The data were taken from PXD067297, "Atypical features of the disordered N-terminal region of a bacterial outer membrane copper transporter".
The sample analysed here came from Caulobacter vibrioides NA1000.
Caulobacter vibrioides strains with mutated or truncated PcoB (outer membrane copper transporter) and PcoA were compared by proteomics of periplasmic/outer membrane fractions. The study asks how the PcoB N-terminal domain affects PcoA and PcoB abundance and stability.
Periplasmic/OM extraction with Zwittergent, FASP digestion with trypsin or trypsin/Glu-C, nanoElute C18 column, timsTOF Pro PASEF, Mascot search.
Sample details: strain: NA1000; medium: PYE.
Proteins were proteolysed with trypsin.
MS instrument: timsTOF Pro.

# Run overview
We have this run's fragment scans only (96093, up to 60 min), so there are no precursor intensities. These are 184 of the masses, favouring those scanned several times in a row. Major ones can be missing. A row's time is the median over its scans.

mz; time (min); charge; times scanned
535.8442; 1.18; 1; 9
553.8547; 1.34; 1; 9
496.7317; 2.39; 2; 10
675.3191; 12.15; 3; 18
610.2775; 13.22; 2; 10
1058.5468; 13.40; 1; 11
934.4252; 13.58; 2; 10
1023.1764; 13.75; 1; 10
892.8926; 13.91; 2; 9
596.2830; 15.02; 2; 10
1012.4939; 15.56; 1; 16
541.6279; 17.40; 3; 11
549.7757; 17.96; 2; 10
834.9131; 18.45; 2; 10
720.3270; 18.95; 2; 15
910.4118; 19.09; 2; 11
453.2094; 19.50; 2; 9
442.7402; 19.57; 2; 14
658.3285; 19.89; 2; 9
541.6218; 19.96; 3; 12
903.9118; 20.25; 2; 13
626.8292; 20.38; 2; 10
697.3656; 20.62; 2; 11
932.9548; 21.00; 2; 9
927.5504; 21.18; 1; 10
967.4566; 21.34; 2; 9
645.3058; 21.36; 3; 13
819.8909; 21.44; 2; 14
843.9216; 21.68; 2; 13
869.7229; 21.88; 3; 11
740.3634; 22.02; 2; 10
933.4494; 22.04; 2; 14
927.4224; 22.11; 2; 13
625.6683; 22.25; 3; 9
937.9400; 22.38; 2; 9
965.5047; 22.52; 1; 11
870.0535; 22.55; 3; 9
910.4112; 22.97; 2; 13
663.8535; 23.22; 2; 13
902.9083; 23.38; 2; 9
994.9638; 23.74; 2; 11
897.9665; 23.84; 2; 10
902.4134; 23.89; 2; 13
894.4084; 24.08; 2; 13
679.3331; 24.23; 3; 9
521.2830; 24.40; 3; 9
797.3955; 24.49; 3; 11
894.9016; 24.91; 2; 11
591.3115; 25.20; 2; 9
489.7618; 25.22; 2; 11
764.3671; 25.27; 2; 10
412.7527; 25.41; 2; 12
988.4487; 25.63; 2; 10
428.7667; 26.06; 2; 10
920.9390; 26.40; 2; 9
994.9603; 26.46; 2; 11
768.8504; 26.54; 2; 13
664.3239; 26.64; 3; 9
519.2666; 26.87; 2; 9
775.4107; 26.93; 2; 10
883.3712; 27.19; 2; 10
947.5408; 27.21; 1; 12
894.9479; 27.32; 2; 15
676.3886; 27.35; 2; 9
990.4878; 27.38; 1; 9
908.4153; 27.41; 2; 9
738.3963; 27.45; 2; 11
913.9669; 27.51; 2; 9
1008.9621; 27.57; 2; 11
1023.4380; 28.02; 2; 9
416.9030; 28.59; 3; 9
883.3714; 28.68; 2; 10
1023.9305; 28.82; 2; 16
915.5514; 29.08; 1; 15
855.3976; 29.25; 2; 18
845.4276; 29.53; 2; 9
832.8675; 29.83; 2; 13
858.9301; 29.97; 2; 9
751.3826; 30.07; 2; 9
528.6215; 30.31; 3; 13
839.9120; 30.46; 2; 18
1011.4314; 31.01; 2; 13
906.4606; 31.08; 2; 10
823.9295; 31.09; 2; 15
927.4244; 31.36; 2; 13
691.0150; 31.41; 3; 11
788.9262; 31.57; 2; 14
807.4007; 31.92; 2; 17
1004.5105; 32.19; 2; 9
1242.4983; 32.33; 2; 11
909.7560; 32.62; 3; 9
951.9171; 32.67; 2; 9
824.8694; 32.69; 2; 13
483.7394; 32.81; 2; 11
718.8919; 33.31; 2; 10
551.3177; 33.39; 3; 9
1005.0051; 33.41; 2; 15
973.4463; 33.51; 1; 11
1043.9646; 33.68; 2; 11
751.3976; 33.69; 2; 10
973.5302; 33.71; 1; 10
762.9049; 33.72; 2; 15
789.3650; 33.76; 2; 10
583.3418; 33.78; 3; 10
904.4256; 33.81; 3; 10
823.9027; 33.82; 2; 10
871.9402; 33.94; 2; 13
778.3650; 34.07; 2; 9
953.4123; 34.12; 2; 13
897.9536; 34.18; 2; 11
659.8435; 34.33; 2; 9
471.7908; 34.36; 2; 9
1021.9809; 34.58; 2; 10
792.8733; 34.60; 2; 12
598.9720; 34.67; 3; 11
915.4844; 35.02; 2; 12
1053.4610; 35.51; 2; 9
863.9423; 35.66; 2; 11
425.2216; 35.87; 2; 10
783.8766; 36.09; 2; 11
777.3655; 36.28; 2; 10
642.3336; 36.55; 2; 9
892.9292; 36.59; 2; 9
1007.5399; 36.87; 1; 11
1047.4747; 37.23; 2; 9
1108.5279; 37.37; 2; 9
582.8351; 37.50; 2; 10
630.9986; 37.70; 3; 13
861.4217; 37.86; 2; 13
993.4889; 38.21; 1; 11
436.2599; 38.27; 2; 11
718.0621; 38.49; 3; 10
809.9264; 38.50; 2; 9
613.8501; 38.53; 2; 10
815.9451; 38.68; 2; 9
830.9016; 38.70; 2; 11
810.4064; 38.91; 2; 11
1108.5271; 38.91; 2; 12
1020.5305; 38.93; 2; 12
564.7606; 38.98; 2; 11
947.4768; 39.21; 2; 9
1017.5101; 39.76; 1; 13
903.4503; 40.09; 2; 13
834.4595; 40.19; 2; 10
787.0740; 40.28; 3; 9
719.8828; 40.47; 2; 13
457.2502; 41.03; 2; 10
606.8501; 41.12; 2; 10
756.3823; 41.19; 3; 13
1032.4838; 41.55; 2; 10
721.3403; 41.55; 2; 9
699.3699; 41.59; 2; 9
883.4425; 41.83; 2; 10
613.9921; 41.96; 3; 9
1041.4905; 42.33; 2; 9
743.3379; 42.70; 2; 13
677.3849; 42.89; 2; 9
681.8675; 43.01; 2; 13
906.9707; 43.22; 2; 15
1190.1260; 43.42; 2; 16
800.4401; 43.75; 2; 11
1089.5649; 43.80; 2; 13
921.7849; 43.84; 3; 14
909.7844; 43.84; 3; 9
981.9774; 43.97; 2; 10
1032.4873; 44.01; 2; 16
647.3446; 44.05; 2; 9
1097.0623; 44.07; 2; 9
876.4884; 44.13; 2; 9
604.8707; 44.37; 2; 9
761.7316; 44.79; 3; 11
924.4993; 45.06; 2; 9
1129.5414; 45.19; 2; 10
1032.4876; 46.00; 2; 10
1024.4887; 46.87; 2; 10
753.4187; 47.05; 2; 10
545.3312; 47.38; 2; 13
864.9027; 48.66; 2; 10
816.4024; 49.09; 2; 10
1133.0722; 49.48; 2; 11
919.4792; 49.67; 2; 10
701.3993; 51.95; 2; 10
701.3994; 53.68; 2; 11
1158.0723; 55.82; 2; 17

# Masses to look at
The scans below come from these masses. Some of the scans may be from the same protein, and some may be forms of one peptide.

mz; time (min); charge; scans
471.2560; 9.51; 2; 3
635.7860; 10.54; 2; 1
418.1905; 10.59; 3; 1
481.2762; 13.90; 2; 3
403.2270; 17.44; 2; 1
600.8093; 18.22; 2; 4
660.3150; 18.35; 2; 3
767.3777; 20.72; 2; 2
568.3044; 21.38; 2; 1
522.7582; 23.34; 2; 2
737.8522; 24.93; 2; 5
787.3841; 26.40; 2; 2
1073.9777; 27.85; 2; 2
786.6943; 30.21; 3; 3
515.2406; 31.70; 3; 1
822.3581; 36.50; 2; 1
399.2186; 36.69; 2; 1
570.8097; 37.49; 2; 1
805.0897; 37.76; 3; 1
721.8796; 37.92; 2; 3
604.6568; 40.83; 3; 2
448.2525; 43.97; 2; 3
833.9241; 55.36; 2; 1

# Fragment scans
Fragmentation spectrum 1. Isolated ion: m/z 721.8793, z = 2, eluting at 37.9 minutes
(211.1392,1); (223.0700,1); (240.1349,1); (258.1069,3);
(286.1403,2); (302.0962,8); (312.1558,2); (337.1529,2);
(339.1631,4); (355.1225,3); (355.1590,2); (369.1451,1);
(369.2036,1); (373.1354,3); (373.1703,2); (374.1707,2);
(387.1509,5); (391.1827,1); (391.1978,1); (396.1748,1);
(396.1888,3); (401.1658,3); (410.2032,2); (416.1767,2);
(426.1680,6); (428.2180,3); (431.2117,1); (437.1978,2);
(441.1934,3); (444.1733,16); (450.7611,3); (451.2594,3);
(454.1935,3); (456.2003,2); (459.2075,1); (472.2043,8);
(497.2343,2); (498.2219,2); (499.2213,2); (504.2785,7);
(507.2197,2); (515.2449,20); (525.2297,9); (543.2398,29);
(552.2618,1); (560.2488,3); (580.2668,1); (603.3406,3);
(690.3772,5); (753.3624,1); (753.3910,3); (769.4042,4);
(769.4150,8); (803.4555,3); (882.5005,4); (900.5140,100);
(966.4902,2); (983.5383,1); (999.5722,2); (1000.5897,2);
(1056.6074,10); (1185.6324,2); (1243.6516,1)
What it could be: {"AADEGVPISVITDR": "confident"}
Assigned peaks: y3+ +TDR = 391.1978 | y4+ +I = 504.2785 | y5+ +V = 603.3406 | y6+ +S = 690.3772 | y7+ +I = 803.4555 | y8+ +P = 900.5140 | y8++ = 450.7611 | y9+ +V = 999.5722 | y10+ +G = 1056.6074 | y11+ +E = 1185.6324 | b3+ +AAD = 258.1069 | b4+ +E = 387.1509 | b5+ +G = 444.1733 | b6+ +V = 543.2398 | b8+ +PI = 753.3910 | y3-NH3+ = 374.1707 | y8-H2O+ = 882.5005 | b4-H2O+ = 369.1451 | b5-H2O+ = 426.1680 | b6-H2O+ = 525.2297 | a5+ = 416.1767 | a6+ = 515.2449 | int. EGV = 286.1403 | int. DEG = 302.0962 | int. ADEG = 373.1354 | int. DEGV = 401.1658 | y8++ isotope = 451.2594

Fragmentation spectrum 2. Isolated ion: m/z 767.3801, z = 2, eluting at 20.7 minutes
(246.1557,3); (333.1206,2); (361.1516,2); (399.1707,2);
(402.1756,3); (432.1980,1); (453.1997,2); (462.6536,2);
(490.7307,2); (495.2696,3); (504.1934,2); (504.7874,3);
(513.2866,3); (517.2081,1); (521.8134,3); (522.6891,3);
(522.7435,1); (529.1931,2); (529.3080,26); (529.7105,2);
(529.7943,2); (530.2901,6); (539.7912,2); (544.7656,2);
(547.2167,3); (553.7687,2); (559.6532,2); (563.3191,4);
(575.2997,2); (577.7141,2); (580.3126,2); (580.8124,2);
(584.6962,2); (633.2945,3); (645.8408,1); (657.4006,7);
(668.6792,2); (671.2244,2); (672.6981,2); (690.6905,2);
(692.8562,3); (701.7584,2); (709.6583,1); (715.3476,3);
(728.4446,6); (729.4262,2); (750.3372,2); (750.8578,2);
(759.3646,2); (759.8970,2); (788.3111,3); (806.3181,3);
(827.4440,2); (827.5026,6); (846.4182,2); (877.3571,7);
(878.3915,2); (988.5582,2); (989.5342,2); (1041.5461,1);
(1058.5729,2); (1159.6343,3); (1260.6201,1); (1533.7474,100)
What it could be: {"DAGMTAC(+57.02)VAKPVSAR": "confident"}
Assigned peaks: y2+ +AR = 246.1557 | y5+ +PVS = 529.3080 | y6+ +K = 657.4006 | y7+ +A = 728.4446 | y8+ +V = 827.5026 | y10+ +AC(+57.02) = 1058.5729 | y10++ = 529.7943 | y11+ +T = 1159.6343 | y11++ = 580.3126 | y12++ +M = 645.8408 | b6+ = 547.2167 | b8+ +C(+57.02)V = 806.3181 | b9+ +A = 877.3571 | y10-NH3+ = 1041.5461 | b8-H2O+ = 788.3111 | precursor+ = 1533.7474 | int. TAC(+57.02) = 333.1206 | int. AGMT = 361.1516 | y11++ isotope = 580.8124

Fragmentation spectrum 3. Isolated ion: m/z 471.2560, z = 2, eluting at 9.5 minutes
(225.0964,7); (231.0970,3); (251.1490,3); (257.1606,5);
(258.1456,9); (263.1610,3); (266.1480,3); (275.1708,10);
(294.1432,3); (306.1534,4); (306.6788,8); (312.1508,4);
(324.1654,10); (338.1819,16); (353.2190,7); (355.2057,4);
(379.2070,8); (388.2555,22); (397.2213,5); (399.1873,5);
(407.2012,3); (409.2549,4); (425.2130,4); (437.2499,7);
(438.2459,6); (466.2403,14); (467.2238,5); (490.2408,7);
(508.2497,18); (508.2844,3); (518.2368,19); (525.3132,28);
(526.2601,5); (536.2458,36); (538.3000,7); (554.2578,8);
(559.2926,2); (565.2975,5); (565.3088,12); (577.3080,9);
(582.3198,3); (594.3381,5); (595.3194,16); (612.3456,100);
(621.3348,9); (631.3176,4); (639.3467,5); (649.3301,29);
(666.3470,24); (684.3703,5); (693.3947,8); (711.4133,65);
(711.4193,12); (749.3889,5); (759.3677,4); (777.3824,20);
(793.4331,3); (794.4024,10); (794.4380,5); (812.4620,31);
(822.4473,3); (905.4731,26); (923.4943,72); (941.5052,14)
What it could be: {"ETVSHLQK": "confident"}
Assigned peaks: y2+ +QK = 275.1708 | y3+ +L = 388.2555 | y4+ +H = 525.3132 | y4++ = 263.1610 | y5+ +S = 612.3456 | y5++ = 306.6788 | y6+ +V = 711.4133 | y7+ +T = 812.4620 | b2+ +ET = 231.0970 | b5+ +VSH = 554.2578 | y2-H2O+ = 257.1606 | y2-NH3+ = 258.1456 | y4-NH3+ = 508.2844 | y5-H2O+ = 594.3381 | y5-NH3+ = 595.3194 | b4-H2O+ = 399.1873 | b5-H2O+ = 536.2458 | b6-H2O+ = 649.3301 | b7-H2O+ = 777.3824 | a5+ = 526.2601 | precursor+ = 941.5052 | int. SH = 225.0964 | int. HL = 251.1490 | int. VSH-H2O = 306.1534 | int. VSH = 324.1654 | int. SHL = 338.1819 | int. HLQ = 379.2070 | int. TVSH = 425.2130 | int. VSHL = 437.2499 | int. SHLQ = 466.2403

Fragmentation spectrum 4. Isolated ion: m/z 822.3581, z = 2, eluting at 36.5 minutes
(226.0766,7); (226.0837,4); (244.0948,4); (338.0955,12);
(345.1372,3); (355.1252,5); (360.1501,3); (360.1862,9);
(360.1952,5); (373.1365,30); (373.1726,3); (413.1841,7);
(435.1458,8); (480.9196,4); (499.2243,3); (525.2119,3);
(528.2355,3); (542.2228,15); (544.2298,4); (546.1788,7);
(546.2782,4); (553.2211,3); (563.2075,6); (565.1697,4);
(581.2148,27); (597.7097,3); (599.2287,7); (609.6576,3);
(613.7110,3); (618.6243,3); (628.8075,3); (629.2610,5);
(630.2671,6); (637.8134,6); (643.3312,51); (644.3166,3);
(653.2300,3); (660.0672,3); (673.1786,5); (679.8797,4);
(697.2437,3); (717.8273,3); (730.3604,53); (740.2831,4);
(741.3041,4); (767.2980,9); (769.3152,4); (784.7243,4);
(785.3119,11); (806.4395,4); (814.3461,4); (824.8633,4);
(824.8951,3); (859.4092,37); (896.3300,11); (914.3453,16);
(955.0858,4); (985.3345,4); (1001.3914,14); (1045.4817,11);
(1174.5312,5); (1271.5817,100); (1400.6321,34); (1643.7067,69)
What it could be: {"ENEPEWESPWGAGR": "confident"}
Assigned peaks: y4+ = 360.1952 | y5+ +W = 546.2782 | y6+ +P = 643.3312 | y7+ +S = 730.3604 | y8+ +E = 859.4092 | y9+ +W = 1045.4817 | y10+ +E = 1174.5312 | y11+ +P = 1271.5817 | y12+ +E = 1400.6321 | b2+ +EN = 244.0948 | b3+ +E = 373.1365 | b5+ +PE = 599.2287 | b6+ +W = 785.3119 | b7+ +E = 914.3453 | b8+ +S = 1001.3914 | b2-H2O+ = 226.0837 | b3-H2O+ = 355.1252 | b5-H2O+ = 581.2148 | b6-H2O+ = 767.2980 | b7-H2O+ = 896.3300 | a3+ = 345.1372 | precursor+ = 1643.7067 | int. PEW = 413.1841 | int. EPEW = 542.2228 | int. PEWES = 629.2610

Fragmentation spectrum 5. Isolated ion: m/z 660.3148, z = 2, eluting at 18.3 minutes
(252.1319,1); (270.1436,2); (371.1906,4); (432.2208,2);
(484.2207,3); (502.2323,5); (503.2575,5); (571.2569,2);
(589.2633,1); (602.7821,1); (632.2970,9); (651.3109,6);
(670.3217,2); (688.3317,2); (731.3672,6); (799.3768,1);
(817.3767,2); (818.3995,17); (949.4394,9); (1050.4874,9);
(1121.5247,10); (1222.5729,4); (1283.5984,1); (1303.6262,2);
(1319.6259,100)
What it could be: {"PTATMSVEAQER": "confident"}
Assigned peaks: y3+ +QER = 432.2208 | y4+ +A = 503.2575 | y5+ +E = 632.2970 | y6+ +V = 731.3672 | y7+ +S = 818.3995 | y8+ +M = 949.4394 | y9+ +T = 1050.4874 | y10+ +A = 1121.5247 | y11+ +T = 1222.5729 | b3+ +PTA = 270.1436 | b4+ +T = 371.1906 | b5+ +M = 502.2323 | b6+ +S = 589.2633 | b7+ +V = 688.3317 | b8+ +E = 817.3767 | y11-H2O++ = 602.7821 | b3-H2O+ = 252.1319 | b5-H2O+ = 484.2207 | b6-H2O+ = 571.2569 | b7-H2O+ = 670.3217 | precursor-H2O++ = 651.3109 | precursor+ = 1319.6259

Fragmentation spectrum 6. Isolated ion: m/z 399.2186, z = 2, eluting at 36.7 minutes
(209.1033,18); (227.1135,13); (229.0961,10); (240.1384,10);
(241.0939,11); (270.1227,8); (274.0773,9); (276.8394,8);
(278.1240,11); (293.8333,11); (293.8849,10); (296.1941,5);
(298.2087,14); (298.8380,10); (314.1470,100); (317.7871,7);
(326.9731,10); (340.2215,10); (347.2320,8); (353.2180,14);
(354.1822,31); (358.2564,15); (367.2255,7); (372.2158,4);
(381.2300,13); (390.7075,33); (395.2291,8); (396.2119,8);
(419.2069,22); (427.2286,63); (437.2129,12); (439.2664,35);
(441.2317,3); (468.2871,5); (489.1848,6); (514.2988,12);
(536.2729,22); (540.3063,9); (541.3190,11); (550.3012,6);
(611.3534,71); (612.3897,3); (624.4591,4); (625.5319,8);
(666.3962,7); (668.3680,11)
What it could be: {"WALLSAH": "confident"}
Assigned peaks: y2+ +AH = 227.1135 | y3+ +S = 314.1470 | y4+ +L = 427.2286 | y5+ +L = 540.3063 | y6+ +A = 611.3534 | y2-H2O+ = 209.1033 | precursor-NH3++ = 390.7075

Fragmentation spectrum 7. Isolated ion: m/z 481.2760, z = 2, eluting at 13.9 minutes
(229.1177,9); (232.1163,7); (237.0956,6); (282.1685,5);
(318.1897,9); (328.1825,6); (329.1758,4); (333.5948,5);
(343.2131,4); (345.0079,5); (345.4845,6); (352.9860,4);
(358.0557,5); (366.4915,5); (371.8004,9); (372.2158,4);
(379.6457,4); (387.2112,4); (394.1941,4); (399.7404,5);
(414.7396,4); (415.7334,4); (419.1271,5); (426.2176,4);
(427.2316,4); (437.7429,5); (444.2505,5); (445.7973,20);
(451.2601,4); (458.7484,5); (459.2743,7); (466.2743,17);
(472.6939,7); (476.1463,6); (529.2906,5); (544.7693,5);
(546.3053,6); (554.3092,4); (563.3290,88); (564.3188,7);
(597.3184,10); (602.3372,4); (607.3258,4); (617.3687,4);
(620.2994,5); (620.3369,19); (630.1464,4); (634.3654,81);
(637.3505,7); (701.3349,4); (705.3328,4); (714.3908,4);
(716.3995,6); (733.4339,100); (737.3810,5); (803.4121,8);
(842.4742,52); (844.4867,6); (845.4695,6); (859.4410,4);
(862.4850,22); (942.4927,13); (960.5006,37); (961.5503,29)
What it could be: {"VEVAPYKR": "confident"}
Assigned peaks: y3+ +YKR = 466.2743 | y4+ +P = 563.3290 | y4++ = 282.1685 | y5+ +A = 634.3654 | y6+ +V = 733.4339 | b2+ +VE = 229.1177 | b3+ +V = 328.1825 | y4-NH3+ = 546.3053 | precursor+ = 961.5503

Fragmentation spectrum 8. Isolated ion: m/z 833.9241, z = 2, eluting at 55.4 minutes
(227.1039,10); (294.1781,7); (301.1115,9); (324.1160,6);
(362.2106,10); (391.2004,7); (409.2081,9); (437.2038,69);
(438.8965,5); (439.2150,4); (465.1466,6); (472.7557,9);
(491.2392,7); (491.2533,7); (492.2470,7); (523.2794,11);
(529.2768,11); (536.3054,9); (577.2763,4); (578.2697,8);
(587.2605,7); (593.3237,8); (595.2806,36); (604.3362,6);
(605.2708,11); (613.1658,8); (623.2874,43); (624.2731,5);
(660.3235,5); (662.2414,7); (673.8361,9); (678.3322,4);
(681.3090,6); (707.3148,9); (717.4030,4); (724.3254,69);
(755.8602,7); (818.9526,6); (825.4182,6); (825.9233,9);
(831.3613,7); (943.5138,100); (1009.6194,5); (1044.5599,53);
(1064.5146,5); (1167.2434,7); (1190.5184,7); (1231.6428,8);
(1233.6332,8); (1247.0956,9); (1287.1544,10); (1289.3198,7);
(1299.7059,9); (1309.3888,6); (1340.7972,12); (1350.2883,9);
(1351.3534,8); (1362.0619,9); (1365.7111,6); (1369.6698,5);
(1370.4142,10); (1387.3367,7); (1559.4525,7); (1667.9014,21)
What it could be: {"(-17.03)-QPLDWTPELLEQSK": "confident"}
Assigned peaks: y3+ +QSK = 362.2106 | y4+ +E = 491.2392 | y5+ +L = 604.3362 | y6+ +L = 717.4030 | y8+ +PE = 943.5138 | y9+ +T = 1044.5599 | b4+ = 437.2038 | b5+ +W = 623.2874 | b6+ +T = 724.3254 | b5-H2O+ = 605.2708 | b6-NH3+ = 707.3148 | a3+ = 294.1781 | a4+ = 409.2081 | precursor-NH3++ = 825.4182 | int. PE = 227.1039 | precursor-NH3++ isotope = 825.9233

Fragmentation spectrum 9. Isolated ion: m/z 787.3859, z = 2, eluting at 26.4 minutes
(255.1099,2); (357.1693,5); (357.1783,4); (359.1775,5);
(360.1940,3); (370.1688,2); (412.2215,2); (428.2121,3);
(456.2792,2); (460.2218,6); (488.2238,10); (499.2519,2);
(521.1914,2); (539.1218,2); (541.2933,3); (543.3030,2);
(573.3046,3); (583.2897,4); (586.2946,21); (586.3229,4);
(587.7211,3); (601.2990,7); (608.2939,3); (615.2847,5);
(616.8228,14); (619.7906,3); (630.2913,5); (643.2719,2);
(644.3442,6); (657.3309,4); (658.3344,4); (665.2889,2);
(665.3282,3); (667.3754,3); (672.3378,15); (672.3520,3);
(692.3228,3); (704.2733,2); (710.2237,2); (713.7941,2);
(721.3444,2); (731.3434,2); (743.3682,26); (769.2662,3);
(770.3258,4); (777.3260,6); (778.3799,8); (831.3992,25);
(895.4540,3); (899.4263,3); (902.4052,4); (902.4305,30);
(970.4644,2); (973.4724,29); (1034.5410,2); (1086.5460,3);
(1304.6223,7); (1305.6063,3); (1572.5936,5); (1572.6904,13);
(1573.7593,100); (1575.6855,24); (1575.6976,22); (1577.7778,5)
What it could be: {"LMGGELAASSAPEGGAR": "confident"}
Assigned peaks: y4+ = 360.1940 | y6+ +PE = 586.2946 | y7+ +A = 657.3309 | y9+ +SS = 831.3992 | y10+ +A = 902.4305 | y11+ +A = 973.4724 | y12+ +L = 1086.5460 | y13++ +E = 608.2939 | y15++ +GG = 665.3282 | b4+ = 359.1775 | b5+ +E = 488.2238 | b6+ +L = 601.2990 | b7+ +A = 672.3378 | b8+ +A = 743.3682 | b6-H2O+ = 583.2897 | b10-H2O+ = 899.4263 | b11-H2O+ = 970.4644 | a5+ = 460.2218 | a6+ = 573.3046 | a7+ = 644.3442 | precursor-H2O++ = 778.3799 | precursor+ = 1573.7593 | int. GGEL = 357.1783

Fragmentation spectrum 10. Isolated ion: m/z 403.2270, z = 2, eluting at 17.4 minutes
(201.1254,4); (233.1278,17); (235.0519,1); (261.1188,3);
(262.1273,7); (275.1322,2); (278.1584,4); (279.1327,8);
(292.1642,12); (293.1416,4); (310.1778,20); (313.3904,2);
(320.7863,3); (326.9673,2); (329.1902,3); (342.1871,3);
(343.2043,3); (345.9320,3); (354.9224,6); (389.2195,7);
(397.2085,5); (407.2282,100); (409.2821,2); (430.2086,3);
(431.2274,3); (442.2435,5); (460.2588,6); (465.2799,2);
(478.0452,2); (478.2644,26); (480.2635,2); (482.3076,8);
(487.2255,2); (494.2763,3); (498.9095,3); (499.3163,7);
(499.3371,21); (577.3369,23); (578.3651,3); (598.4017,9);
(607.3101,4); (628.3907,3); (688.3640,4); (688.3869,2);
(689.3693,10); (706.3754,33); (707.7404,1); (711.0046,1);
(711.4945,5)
Relative to scan 7, this peptide measures about 156.10 Da lighter. Moved by the same mass: scan 7's y3+ to 310.1778 (y2+ here), y4+ to 407.2282 (y3+ here), y5+ to 478.2644 (y4+ here), y6+ to 577.3369 (y5+ here).
What it could be: {"VEVAPYK": "confident"}
Assigned peaks: y2+ +YK = 310.1778 | y3+ +P = 407.2282 | y4+ +A = 478.2644 | y5+ +V = 577.3369 | y6+ +E = 706.3754 | y2-H2O+ = 292.1642 | y3-H2O+ = 389.2195 | y6-H2O+ = 688.3640 | a2+ = 201.1254 | int. EVAP = 397.2085 | int. VAPY = 431.2274

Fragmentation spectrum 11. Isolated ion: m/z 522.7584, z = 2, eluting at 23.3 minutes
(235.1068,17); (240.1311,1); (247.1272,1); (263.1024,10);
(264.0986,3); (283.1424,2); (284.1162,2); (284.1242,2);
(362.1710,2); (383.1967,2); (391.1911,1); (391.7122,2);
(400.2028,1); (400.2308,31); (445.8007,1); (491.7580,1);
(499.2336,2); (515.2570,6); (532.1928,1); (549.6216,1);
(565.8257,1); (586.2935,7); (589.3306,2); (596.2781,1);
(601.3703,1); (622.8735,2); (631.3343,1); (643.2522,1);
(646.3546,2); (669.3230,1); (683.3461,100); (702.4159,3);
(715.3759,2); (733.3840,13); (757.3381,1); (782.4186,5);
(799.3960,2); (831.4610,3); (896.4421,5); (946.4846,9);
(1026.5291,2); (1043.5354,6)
What it could be: {"DFVPADPQR": "confident"}
Assigned peaks: y3+ +PQR = 400.2308 | y4+ +D = 515.2570 | y5+ +A = 586.2935 | y6+ +P = 683.3461 | y7+ +V = 782.4186 | y7++ = 391.7122 | b2+ +DF = 263.1024 | b3+ +V = 362.1710 | a2+ = 235.1068 | int. PAD = 284.1242
Probably co-isolated: FYSGTLEAR, charge 2, m/z 522.26; its peaks: y5+ = 589.3306 | y6+ = 646.3546 | b6+ = 669.3230 | y7+ = 733.3840 | y8+ = 896.4421

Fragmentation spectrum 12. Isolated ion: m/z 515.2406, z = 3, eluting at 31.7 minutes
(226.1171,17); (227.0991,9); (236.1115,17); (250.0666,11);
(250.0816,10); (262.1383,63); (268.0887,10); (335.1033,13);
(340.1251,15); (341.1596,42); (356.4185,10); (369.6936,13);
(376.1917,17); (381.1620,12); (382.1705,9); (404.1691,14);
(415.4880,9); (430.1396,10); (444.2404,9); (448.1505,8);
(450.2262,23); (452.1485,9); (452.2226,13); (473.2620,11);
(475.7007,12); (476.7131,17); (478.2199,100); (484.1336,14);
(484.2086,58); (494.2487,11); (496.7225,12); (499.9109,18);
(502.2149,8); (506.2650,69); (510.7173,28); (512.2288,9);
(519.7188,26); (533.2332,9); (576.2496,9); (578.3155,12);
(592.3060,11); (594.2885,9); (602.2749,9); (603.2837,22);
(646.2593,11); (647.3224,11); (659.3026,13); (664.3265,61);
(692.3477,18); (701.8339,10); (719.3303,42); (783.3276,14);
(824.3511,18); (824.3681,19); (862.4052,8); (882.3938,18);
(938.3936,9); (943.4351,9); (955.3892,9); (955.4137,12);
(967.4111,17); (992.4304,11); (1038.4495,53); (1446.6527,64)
What it could be: {"PGWHIEC(+57.02)SAMIDK": "confident"}
Assigned peaks: y2+ +DK = 262.1383 | y4+ +MI = 506.2650 | y6+ +SA = 664.3265 | y7+ +C(+57.02) = 824.3681 | y10++ +HIE = 602.2749 | y12+ +GW = 1446.6527 | b3+ +PGW = 341.1596 | b4+ +H = 478.2199 | b8+ = 967.4111 | b8++ = 484.2086 | b9+ +A = 1038.4495 | b9++ = 519.7188 | y7-NH3++ = 404.1691 | b9-H2O++ = 510.7173 | b10-H2O++ = 576.2496 | a4+ = 450.2262 | int. EC(+57.02)SA = 448.1505 | int. GWHI = 494.2487

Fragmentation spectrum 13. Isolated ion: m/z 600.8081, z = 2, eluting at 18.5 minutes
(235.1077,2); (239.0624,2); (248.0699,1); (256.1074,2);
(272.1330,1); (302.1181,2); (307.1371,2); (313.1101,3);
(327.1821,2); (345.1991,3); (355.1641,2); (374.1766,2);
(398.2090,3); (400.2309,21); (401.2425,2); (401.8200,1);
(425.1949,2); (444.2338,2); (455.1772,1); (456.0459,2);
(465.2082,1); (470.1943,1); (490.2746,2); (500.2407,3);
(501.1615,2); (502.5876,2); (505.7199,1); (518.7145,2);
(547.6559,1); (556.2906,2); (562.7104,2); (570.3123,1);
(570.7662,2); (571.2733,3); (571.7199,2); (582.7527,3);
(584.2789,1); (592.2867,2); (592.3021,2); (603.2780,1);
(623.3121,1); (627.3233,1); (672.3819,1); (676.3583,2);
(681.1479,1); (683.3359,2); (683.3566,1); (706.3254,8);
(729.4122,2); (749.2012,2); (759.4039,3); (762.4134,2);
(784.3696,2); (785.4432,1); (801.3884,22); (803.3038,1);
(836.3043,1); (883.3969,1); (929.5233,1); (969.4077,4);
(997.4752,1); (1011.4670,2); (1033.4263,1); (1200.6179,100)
What it could be: {"RDFVPADPQR": "fairly confident"}
Assigned peaks: y3+ +PQR = 400.2309 | y6+ +PAD = 683.3566 | b2+ +RD = 272.1330 | b7+ = 801.3884 | b7-NH3+ = 784.3696 | precursor-NH3++ = 592.3021 | precursor+ = 1200.6179

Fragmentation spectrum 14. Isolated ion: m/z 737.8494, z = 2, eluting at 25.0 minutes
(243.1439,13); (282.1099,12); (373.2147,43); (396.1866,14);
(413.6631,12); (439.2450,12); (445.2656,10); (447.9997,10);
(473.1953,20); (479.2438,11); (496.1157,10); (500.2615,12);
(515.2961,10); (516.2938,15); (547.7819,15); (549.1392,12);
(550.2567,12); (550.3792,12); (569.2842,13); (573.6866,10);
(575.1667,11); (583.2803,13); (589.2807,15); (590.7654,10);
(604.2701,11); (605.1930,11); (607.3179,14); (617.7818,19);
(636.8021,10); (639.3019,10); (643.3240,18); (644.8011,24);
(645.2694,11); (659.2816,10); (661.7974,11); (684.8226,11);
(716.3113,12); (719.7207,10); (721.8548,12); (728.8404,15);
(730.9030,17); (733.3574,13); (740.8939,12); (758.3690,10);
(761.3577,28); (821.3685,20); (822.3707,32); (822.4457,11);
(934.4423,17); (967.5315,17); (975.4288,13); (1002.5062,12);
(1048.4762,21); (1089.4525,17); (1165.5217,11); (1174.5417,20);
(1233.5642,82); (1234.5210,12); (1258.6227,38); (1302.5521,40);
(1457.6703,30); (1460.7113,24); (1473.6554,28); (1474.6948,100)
What it could be: {"SVNGDLQMDAAPTR": "fairly confident"}
Assigned peaks: y3+ +PTR = 373.2147 | y5+ +AA = 515.2961 | y7+ +MD = 761.3577 | y9+ +LQ = 1002.5062 | y11+ +GD = 1174.5417 | y12++ +N = 644.8011 | b5+ = 473.1953 | y10-H2O++ = 550.2567 | precursor-H2O++ = 728.8404 | precursor+ = 1474.6948

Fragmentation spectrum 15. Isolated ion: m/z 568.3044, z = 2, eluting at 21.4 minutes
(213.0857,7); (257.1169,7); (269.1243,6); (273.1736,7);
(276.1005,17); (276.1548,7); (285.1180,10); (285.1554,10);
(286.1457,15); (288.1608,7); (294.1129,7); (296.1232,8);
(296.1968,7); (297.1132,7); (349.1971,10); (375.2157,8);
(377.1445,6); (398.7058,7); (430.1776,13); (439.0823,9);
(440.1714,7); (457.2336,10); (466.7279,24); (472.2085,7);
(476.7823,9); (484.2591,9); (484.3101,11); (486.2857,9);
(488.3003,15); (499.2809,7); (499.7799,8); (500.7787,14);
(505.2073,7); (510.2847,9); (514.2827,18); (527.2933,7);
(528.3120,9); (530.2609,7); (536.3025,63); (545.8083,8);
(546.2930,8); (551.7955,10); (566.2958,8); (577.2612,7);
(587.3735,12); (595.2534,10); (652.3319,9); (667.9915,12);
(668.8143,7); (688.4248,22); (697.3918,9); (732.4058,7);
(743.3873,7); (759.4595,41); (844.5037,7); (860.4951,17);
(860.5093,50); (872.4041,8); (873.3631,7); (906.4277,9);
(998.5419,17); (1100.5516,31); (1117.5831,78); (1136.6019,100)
What it could be: {"M(+15.99)QTATVLVEK": "confident"}
Assigned peaks: y2+ +EK = 276.1548 | y4+ +LV = 488.3003 | y5+ +V = 587.3735 | y6+ +T = 688.4248 | y7+ +A = 759.4595 | y8+ +T = 860.5093 | b2+ +M(+15.99)Q = 276.1005 | b3+ +T = 377.1445 | b4-H2O+ = 430.1776 | b7-H2O+ = 743.3873 | precursor-CH4SO++ = 536.3025

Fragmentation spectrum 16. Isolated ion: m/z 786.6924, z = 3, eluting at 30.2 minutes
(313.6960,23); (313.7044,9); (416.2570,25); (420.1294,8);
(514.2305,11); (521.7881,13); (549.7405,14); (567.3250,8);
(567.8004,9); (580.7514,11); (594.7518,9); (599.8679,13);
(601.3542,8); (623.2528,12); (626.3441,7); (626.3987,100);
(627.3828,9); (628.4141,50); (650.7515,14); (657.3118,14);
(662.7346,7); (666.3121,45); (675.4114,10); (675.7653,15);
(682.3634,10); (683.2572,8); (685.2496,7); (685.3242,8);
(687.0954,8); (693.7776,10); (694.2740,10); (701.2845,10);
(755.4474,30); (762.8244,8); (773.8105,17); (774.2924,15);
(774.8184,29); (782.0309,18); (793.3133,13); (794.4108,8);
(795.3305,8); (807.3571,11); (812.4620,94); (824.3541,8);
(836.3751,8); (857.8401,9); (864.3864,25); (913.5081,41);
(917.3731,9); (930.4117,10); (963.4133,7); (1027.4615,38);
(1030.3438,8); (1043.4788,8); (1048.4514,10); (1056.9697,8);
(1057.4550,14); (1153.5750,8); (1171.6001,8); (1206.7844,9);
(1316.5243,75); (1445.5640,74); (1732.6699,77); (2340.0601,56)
What it could be: {"RVEDGSYGYC(+57.02)EETGEPIGLAR": "confident"}
Assigned peaks: y4+ = 416.2570 | y6+ +PI = 626.3987 | y6++ = 313.7044 | y7+ +E = 755.4474 | y8+ +G = 812.4620 | y9+ +T = 913.5081 | y10++ +E = 521.7881 | y11+ +E = 1171.6001 | y12++ +C(+57.02) = 666.3121 | b7+ = 807.3571 | b8+ +G = 864.3864 | b9+ +Y = 1027.4615 | b9++ = 514.2305 | b11+ +C(+57.02)E = 1316.5243 | b12+ +E = 1445.5640 | b13++ +T = 773.8105 | b15+ +GE = 1732.6699 | b19++ = 1056.9697 | y11-H2O+ = 1153.5750 | y12-H2O++ = 657.3118 | b14-H2O++ = 793.3133 | b15-H2O++ = 857.8401 | b17-NH3++ = 963.4133 | b19-NH3++ = 1048.4514

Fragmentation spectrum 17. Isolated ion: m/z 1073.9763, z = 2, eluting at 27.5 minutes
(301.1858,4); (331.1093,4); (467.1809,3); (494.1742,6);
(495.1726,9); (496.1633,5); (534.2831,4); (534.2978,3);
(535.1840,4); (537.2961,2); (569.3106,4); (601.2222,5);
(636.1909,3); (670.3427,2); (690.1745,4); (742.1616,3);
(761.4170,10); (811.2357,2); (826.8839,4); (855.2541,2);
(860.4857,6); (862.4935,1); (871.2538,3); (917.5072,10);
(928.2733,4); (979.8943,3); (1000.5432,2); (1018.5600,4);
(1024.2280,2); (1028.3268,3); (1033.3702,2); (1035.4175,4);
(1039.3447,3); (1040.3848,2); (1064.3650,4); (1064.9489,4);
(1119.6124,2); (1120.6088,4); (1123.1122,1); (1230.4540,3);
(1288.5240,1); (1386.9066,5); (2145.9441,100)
What it could be: no reliable match

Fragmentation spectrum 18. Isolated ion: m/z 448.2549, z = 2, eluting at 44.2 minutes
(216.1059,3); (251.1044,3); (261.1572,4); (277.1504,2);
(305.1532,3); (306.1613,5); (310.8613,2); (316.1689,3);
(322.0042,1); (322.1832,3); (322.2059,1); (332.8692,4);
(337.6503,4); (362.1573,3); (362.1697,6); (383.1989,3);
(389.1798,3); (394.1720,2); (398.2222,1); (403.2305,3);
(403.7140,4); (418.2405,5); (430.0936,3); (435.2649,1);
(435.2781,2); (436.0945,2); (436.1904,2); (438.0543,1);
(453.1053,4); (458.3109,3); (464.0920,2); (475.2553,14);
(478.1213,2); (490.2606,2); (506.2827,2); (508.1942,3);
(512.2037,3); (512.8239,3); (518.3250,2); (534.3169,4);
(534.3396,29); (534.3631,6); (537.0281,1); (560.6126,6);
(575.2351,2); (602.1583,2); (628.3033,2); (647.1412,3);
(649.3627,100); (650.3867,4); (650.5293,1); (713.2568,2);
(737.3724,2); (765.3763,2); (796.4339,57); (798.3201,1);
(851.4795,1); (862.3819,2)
What it could be: {"VFDVLFR": "confident"}
Assigned peaks: y2+ +FR = 322.1832 | y3+ +L = 435.2649 | y4+ +V = 534.3396 | y5+ +D = 649.3627 | y6+ +F = 796.4339 | b3+ +VFD = 362.1697 | y3-NH3+ = 418.2405 | int. LF = 261.1572 | int. FDVL = 475.2553

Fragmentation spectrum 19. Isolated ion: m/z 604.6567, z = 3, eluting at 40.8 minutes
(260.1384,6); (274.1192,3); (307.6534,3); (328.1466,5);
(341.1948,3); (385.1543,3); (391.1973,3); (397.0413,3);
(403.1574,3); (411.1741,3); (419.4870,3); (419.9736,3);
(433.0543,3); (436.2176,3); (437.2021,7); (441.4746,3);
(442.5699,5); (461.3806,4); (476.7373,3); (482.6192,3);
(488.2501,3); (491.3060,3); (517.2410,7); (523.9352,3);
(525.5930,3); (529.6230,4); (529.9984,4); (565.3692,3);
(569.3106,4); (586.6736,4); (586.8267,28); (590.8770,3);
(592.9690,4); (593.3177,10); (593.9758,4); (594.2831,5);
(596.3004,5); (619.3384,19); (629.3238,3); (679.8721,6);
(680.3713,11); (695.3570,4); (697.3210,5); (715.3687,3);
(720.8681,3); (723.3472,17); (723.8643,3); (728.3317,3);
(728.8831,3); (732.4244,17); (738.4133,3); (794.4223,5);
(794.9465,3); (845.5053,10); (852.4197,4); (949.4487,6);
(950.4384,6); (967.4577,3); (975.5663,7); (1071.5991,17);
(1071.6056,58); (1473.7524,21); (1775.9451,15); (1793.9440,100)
What it could be: {"QPLDWTPELLEQSKK": "confident"}
Assigned peaks: y5+ = 619.3384 | y6+ +L = 732.4244 | y7+ +L = 845.5053 | y9+ +PE = 1071.6056 | y10++ +T = 586.8267 | y11++ +W = 679.8721 | y12+ +D = 1473.7524 | b8+ = 967.4577 | b4-H2O+ = 436.2176 | b4-NH3+ = 437.2021 | b6-H2O+ = 723.3472 | b8-H2O+ = 949.4487 | int. TPE = 328.1466 | int. DWT = 403.1574

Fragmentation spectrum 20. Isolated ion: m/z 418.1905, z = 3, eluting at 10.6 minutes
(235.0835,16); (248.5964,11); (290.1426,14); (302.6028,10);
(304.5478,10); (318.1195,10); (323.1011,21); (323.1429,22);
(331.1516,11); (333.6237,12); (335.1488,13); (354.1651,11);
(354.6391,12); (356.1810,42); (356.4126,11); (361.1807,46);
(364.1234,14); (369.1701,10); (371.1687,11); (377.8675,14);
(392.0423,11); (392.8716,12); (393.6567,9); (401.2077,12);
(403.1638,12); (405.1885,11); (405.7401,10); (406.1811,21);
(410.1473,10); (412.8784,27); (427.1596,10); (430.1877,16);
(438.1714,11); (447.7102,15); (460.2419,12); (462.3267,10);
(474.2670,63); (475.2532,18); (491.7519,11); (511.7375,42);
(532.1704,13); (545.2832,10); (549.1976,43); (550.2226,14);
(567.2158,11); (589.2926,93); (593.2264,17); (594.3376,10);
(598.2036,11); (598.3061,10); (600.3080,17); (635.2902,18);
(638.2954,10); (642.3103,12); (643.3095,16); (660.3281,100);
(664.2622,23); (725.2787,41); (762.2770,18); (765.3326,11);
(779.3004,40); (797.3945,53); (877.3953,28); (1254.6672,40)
What it could be: {"ETE(-18.01)NHADLADR": "leaning", "ET(-18.01)ENHADLADR": "doubtful", "E(-18.01)TENHADLADR": "doubtful"}
Assigned peaks, assuming the first: y2+ +DR = 290.1426 | y3+ +A = 361.1807 | y4+ +L = 474.2670 | y5+ +D = 589.2926 | y6+ +A = 660.3281 | y7+ +H = 797.3945 | y9++ +E(-18.01)N = 511.7375 | b5+ = 593.2264 | b6+ +A = 664.2622 | b7+ +D = 779.3004 | y6-H2O+ = 642.3103 | y6-NH3+ = 643.3095 | y8-NH3++ = 447.7102 | b7-NH3+ = 762.2770 | int. NHA = 323.1429 | int. NHAD = 438.1714

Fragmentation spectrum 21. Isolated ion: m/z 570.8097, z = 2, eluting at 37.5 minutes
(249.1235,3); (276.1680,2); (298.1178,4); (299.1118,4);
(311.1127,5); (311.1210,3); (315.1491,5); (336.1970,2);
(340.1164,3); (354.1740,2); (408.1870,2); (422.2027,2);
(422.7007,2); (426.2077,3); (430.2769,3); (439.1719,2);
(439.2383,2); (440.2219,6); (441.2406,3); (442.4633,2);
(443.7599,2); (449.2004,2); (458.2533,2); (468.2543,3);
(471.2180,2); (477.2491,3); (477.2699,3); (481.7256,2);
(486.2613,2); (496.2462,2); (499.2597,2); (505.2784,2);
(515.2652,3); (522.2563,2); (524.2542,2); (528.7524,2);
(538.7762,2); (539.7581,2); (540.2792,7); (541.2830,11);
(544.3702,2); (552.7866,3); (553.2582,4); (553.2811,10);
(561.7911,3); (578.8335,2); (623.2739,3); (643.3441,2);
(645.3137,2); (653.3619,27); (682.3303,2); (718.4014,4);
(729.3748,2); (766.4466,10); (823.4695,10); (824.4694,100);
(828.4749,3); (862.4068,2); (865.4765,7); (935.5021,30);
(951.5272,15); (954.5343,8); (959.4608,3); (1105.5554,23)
What it could be: not identified
A peptide near this m/z would explain some peaks: WQGLLTYTR, charge 2, m/z 569.30; its peaks: y2+ = 276.1680 | y4+ = 540.2792 | y5+ = 653.3619 | y6+ = 766.4466 | y7+ = 823.4695 | y8+ = 951.5272

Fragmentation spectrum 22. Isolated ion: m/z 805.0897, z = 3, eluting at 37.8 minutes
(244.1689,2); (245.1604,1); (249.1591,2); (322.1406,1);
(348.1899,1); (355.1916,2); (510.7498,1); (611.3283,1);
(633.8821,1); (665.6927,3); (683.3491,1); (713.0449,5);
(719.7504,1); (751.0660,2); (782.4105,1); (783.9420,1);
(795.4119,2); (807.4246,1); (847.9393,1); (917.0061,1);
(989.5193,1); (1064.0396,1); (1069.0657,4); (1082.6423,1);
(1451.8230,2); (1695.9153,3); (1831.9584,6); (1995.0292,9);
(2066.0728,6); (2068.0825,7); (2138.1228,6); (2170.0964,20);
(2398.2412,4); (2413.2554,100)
What it could be: {"YLAAYHQDADALGALRPTLEPK": "fairly confident"}
Assigned peaks: y2+ +PK = 244.1689 | y14+ = 1451.8230 | y15++ +D = 783.9420 | y17+ +HQ = 1831.9584 | y18+ +Y = 1995.0292 | y19+ +A = 2066.0728 | y20++ +A = 1069.0657 | y20+++ = 713.0449 | b3+ +YLA = 348.1899 | b20+ = 2170.0964 | y3-H2O+ = 355.1916 | y18-NH3++ = 989.5193 | a2+ = 249.1591 | precursor+ = 2413.2554

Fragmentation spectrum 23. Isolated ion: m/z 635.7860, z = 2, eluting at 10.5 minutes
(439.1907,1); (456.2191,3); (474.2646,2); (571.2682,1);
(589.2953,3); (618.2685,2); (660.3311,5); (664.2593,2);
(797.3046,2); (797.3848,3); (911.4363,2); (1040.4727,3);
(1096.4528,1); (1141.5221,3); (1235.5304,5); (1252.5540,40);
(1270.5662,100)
What it could be: {"ETENHADLADR": "confident"}
Assigned peaks: y4+ = 474.2646 | y5+ +D = 589.2953 | y6+ +A = 660.3311 | y7+ +H = 797.3848 | y8+ +N = 911.4363 | y8++ = 456.2191 | y9+ +E = 1040.4727 | y10+ +T = 1141.5221 | y10++ = 571.2682 | b7+ = 797.3046 | b10+ +LAD = 1096.4528 | precursor+ = 1270.5662

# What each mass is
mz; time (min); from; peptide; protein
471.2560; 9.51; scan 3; ETVSHLQK; dksA
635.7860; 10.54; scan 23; ETENHADLADR; dksA
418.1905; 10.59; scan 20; ETE(-18.01)NHADLADR (site uncertain); dksA
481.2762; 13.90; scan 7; VEVAPYKR; cysS
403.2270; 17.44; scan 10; VEVAPYK; cysS
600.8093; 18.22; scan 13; RDFVPADPQR; cysS
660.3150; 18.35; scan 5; PTATMSVEAQER; dksA
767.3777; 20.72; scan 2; DAGMTAC(+57.02)VAKPVSAR; histidine kinase (A0A0H3C7D7)
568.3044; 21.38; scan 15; M(+15.99)QTATVLVEK; dksA
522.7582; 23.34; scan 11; DFVPADPQR; cysS
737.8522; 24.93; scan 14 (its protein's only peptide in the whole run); SVNGDLQMDAAPTR; CBS pair-family sensor histidine kinase/receiver domain protein (A0A0H3CCV4) (rests on one peptide)
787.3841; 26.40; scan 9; LMGGELAASSAPEGGAR; histidine kinase (A0A0H3C7D7)
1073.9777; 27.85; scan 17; not assigned; -
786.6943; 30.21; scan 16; RVEDGSYGYC(+57.02)EETGEPIGLAR; dksA
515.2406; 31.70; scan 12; PGWHIEC(+57.02)SAMIDK; cysS
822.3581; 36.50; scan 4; ENEPEWESPWGAGR; cysS
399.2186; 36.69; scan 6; WALLSAH; cysS
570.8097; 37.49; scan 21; not assigned; -
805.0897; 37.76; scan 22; YLAAYHQDADALGALRPTLEPK; cysS
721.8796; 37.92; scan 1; AADEGVPISVITDR; cysS
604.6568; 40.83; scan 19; QPLDWTPELLEQSKK; cysS
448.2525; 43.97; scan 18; VFDVLFR; cysS
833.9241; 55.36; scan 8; (-17.03)-QPLDWTPELLEQSK; cysS

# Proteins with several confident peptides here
- Scans 1, 4, 6, 7, 8, 10, 11, 12, 13, 18, 19 and 22: 12 peptides of Cysteine--tRNA ligase (cysS, B8GZS3). These scans cover residues 14-23, 47-53, 81-116, 171-178, 191-217, 294-300 and 303-317 of its 463 residues.
- Scans 2 and 9: 2 peptides of histidine kinase (CCNA_01777, A0A0H3C7D7). These scans cover residues 396-412 and 538-552 of its 560 residues.
- Scans 3, 5, 15, 16, 20 and 23: 5 peptides of RNA polymerase-binding transcription factor DksA (dksA, B8H0C0). These scans cover residues 1-10, 47-65, 95-115 and 120-131 of its 142 residues.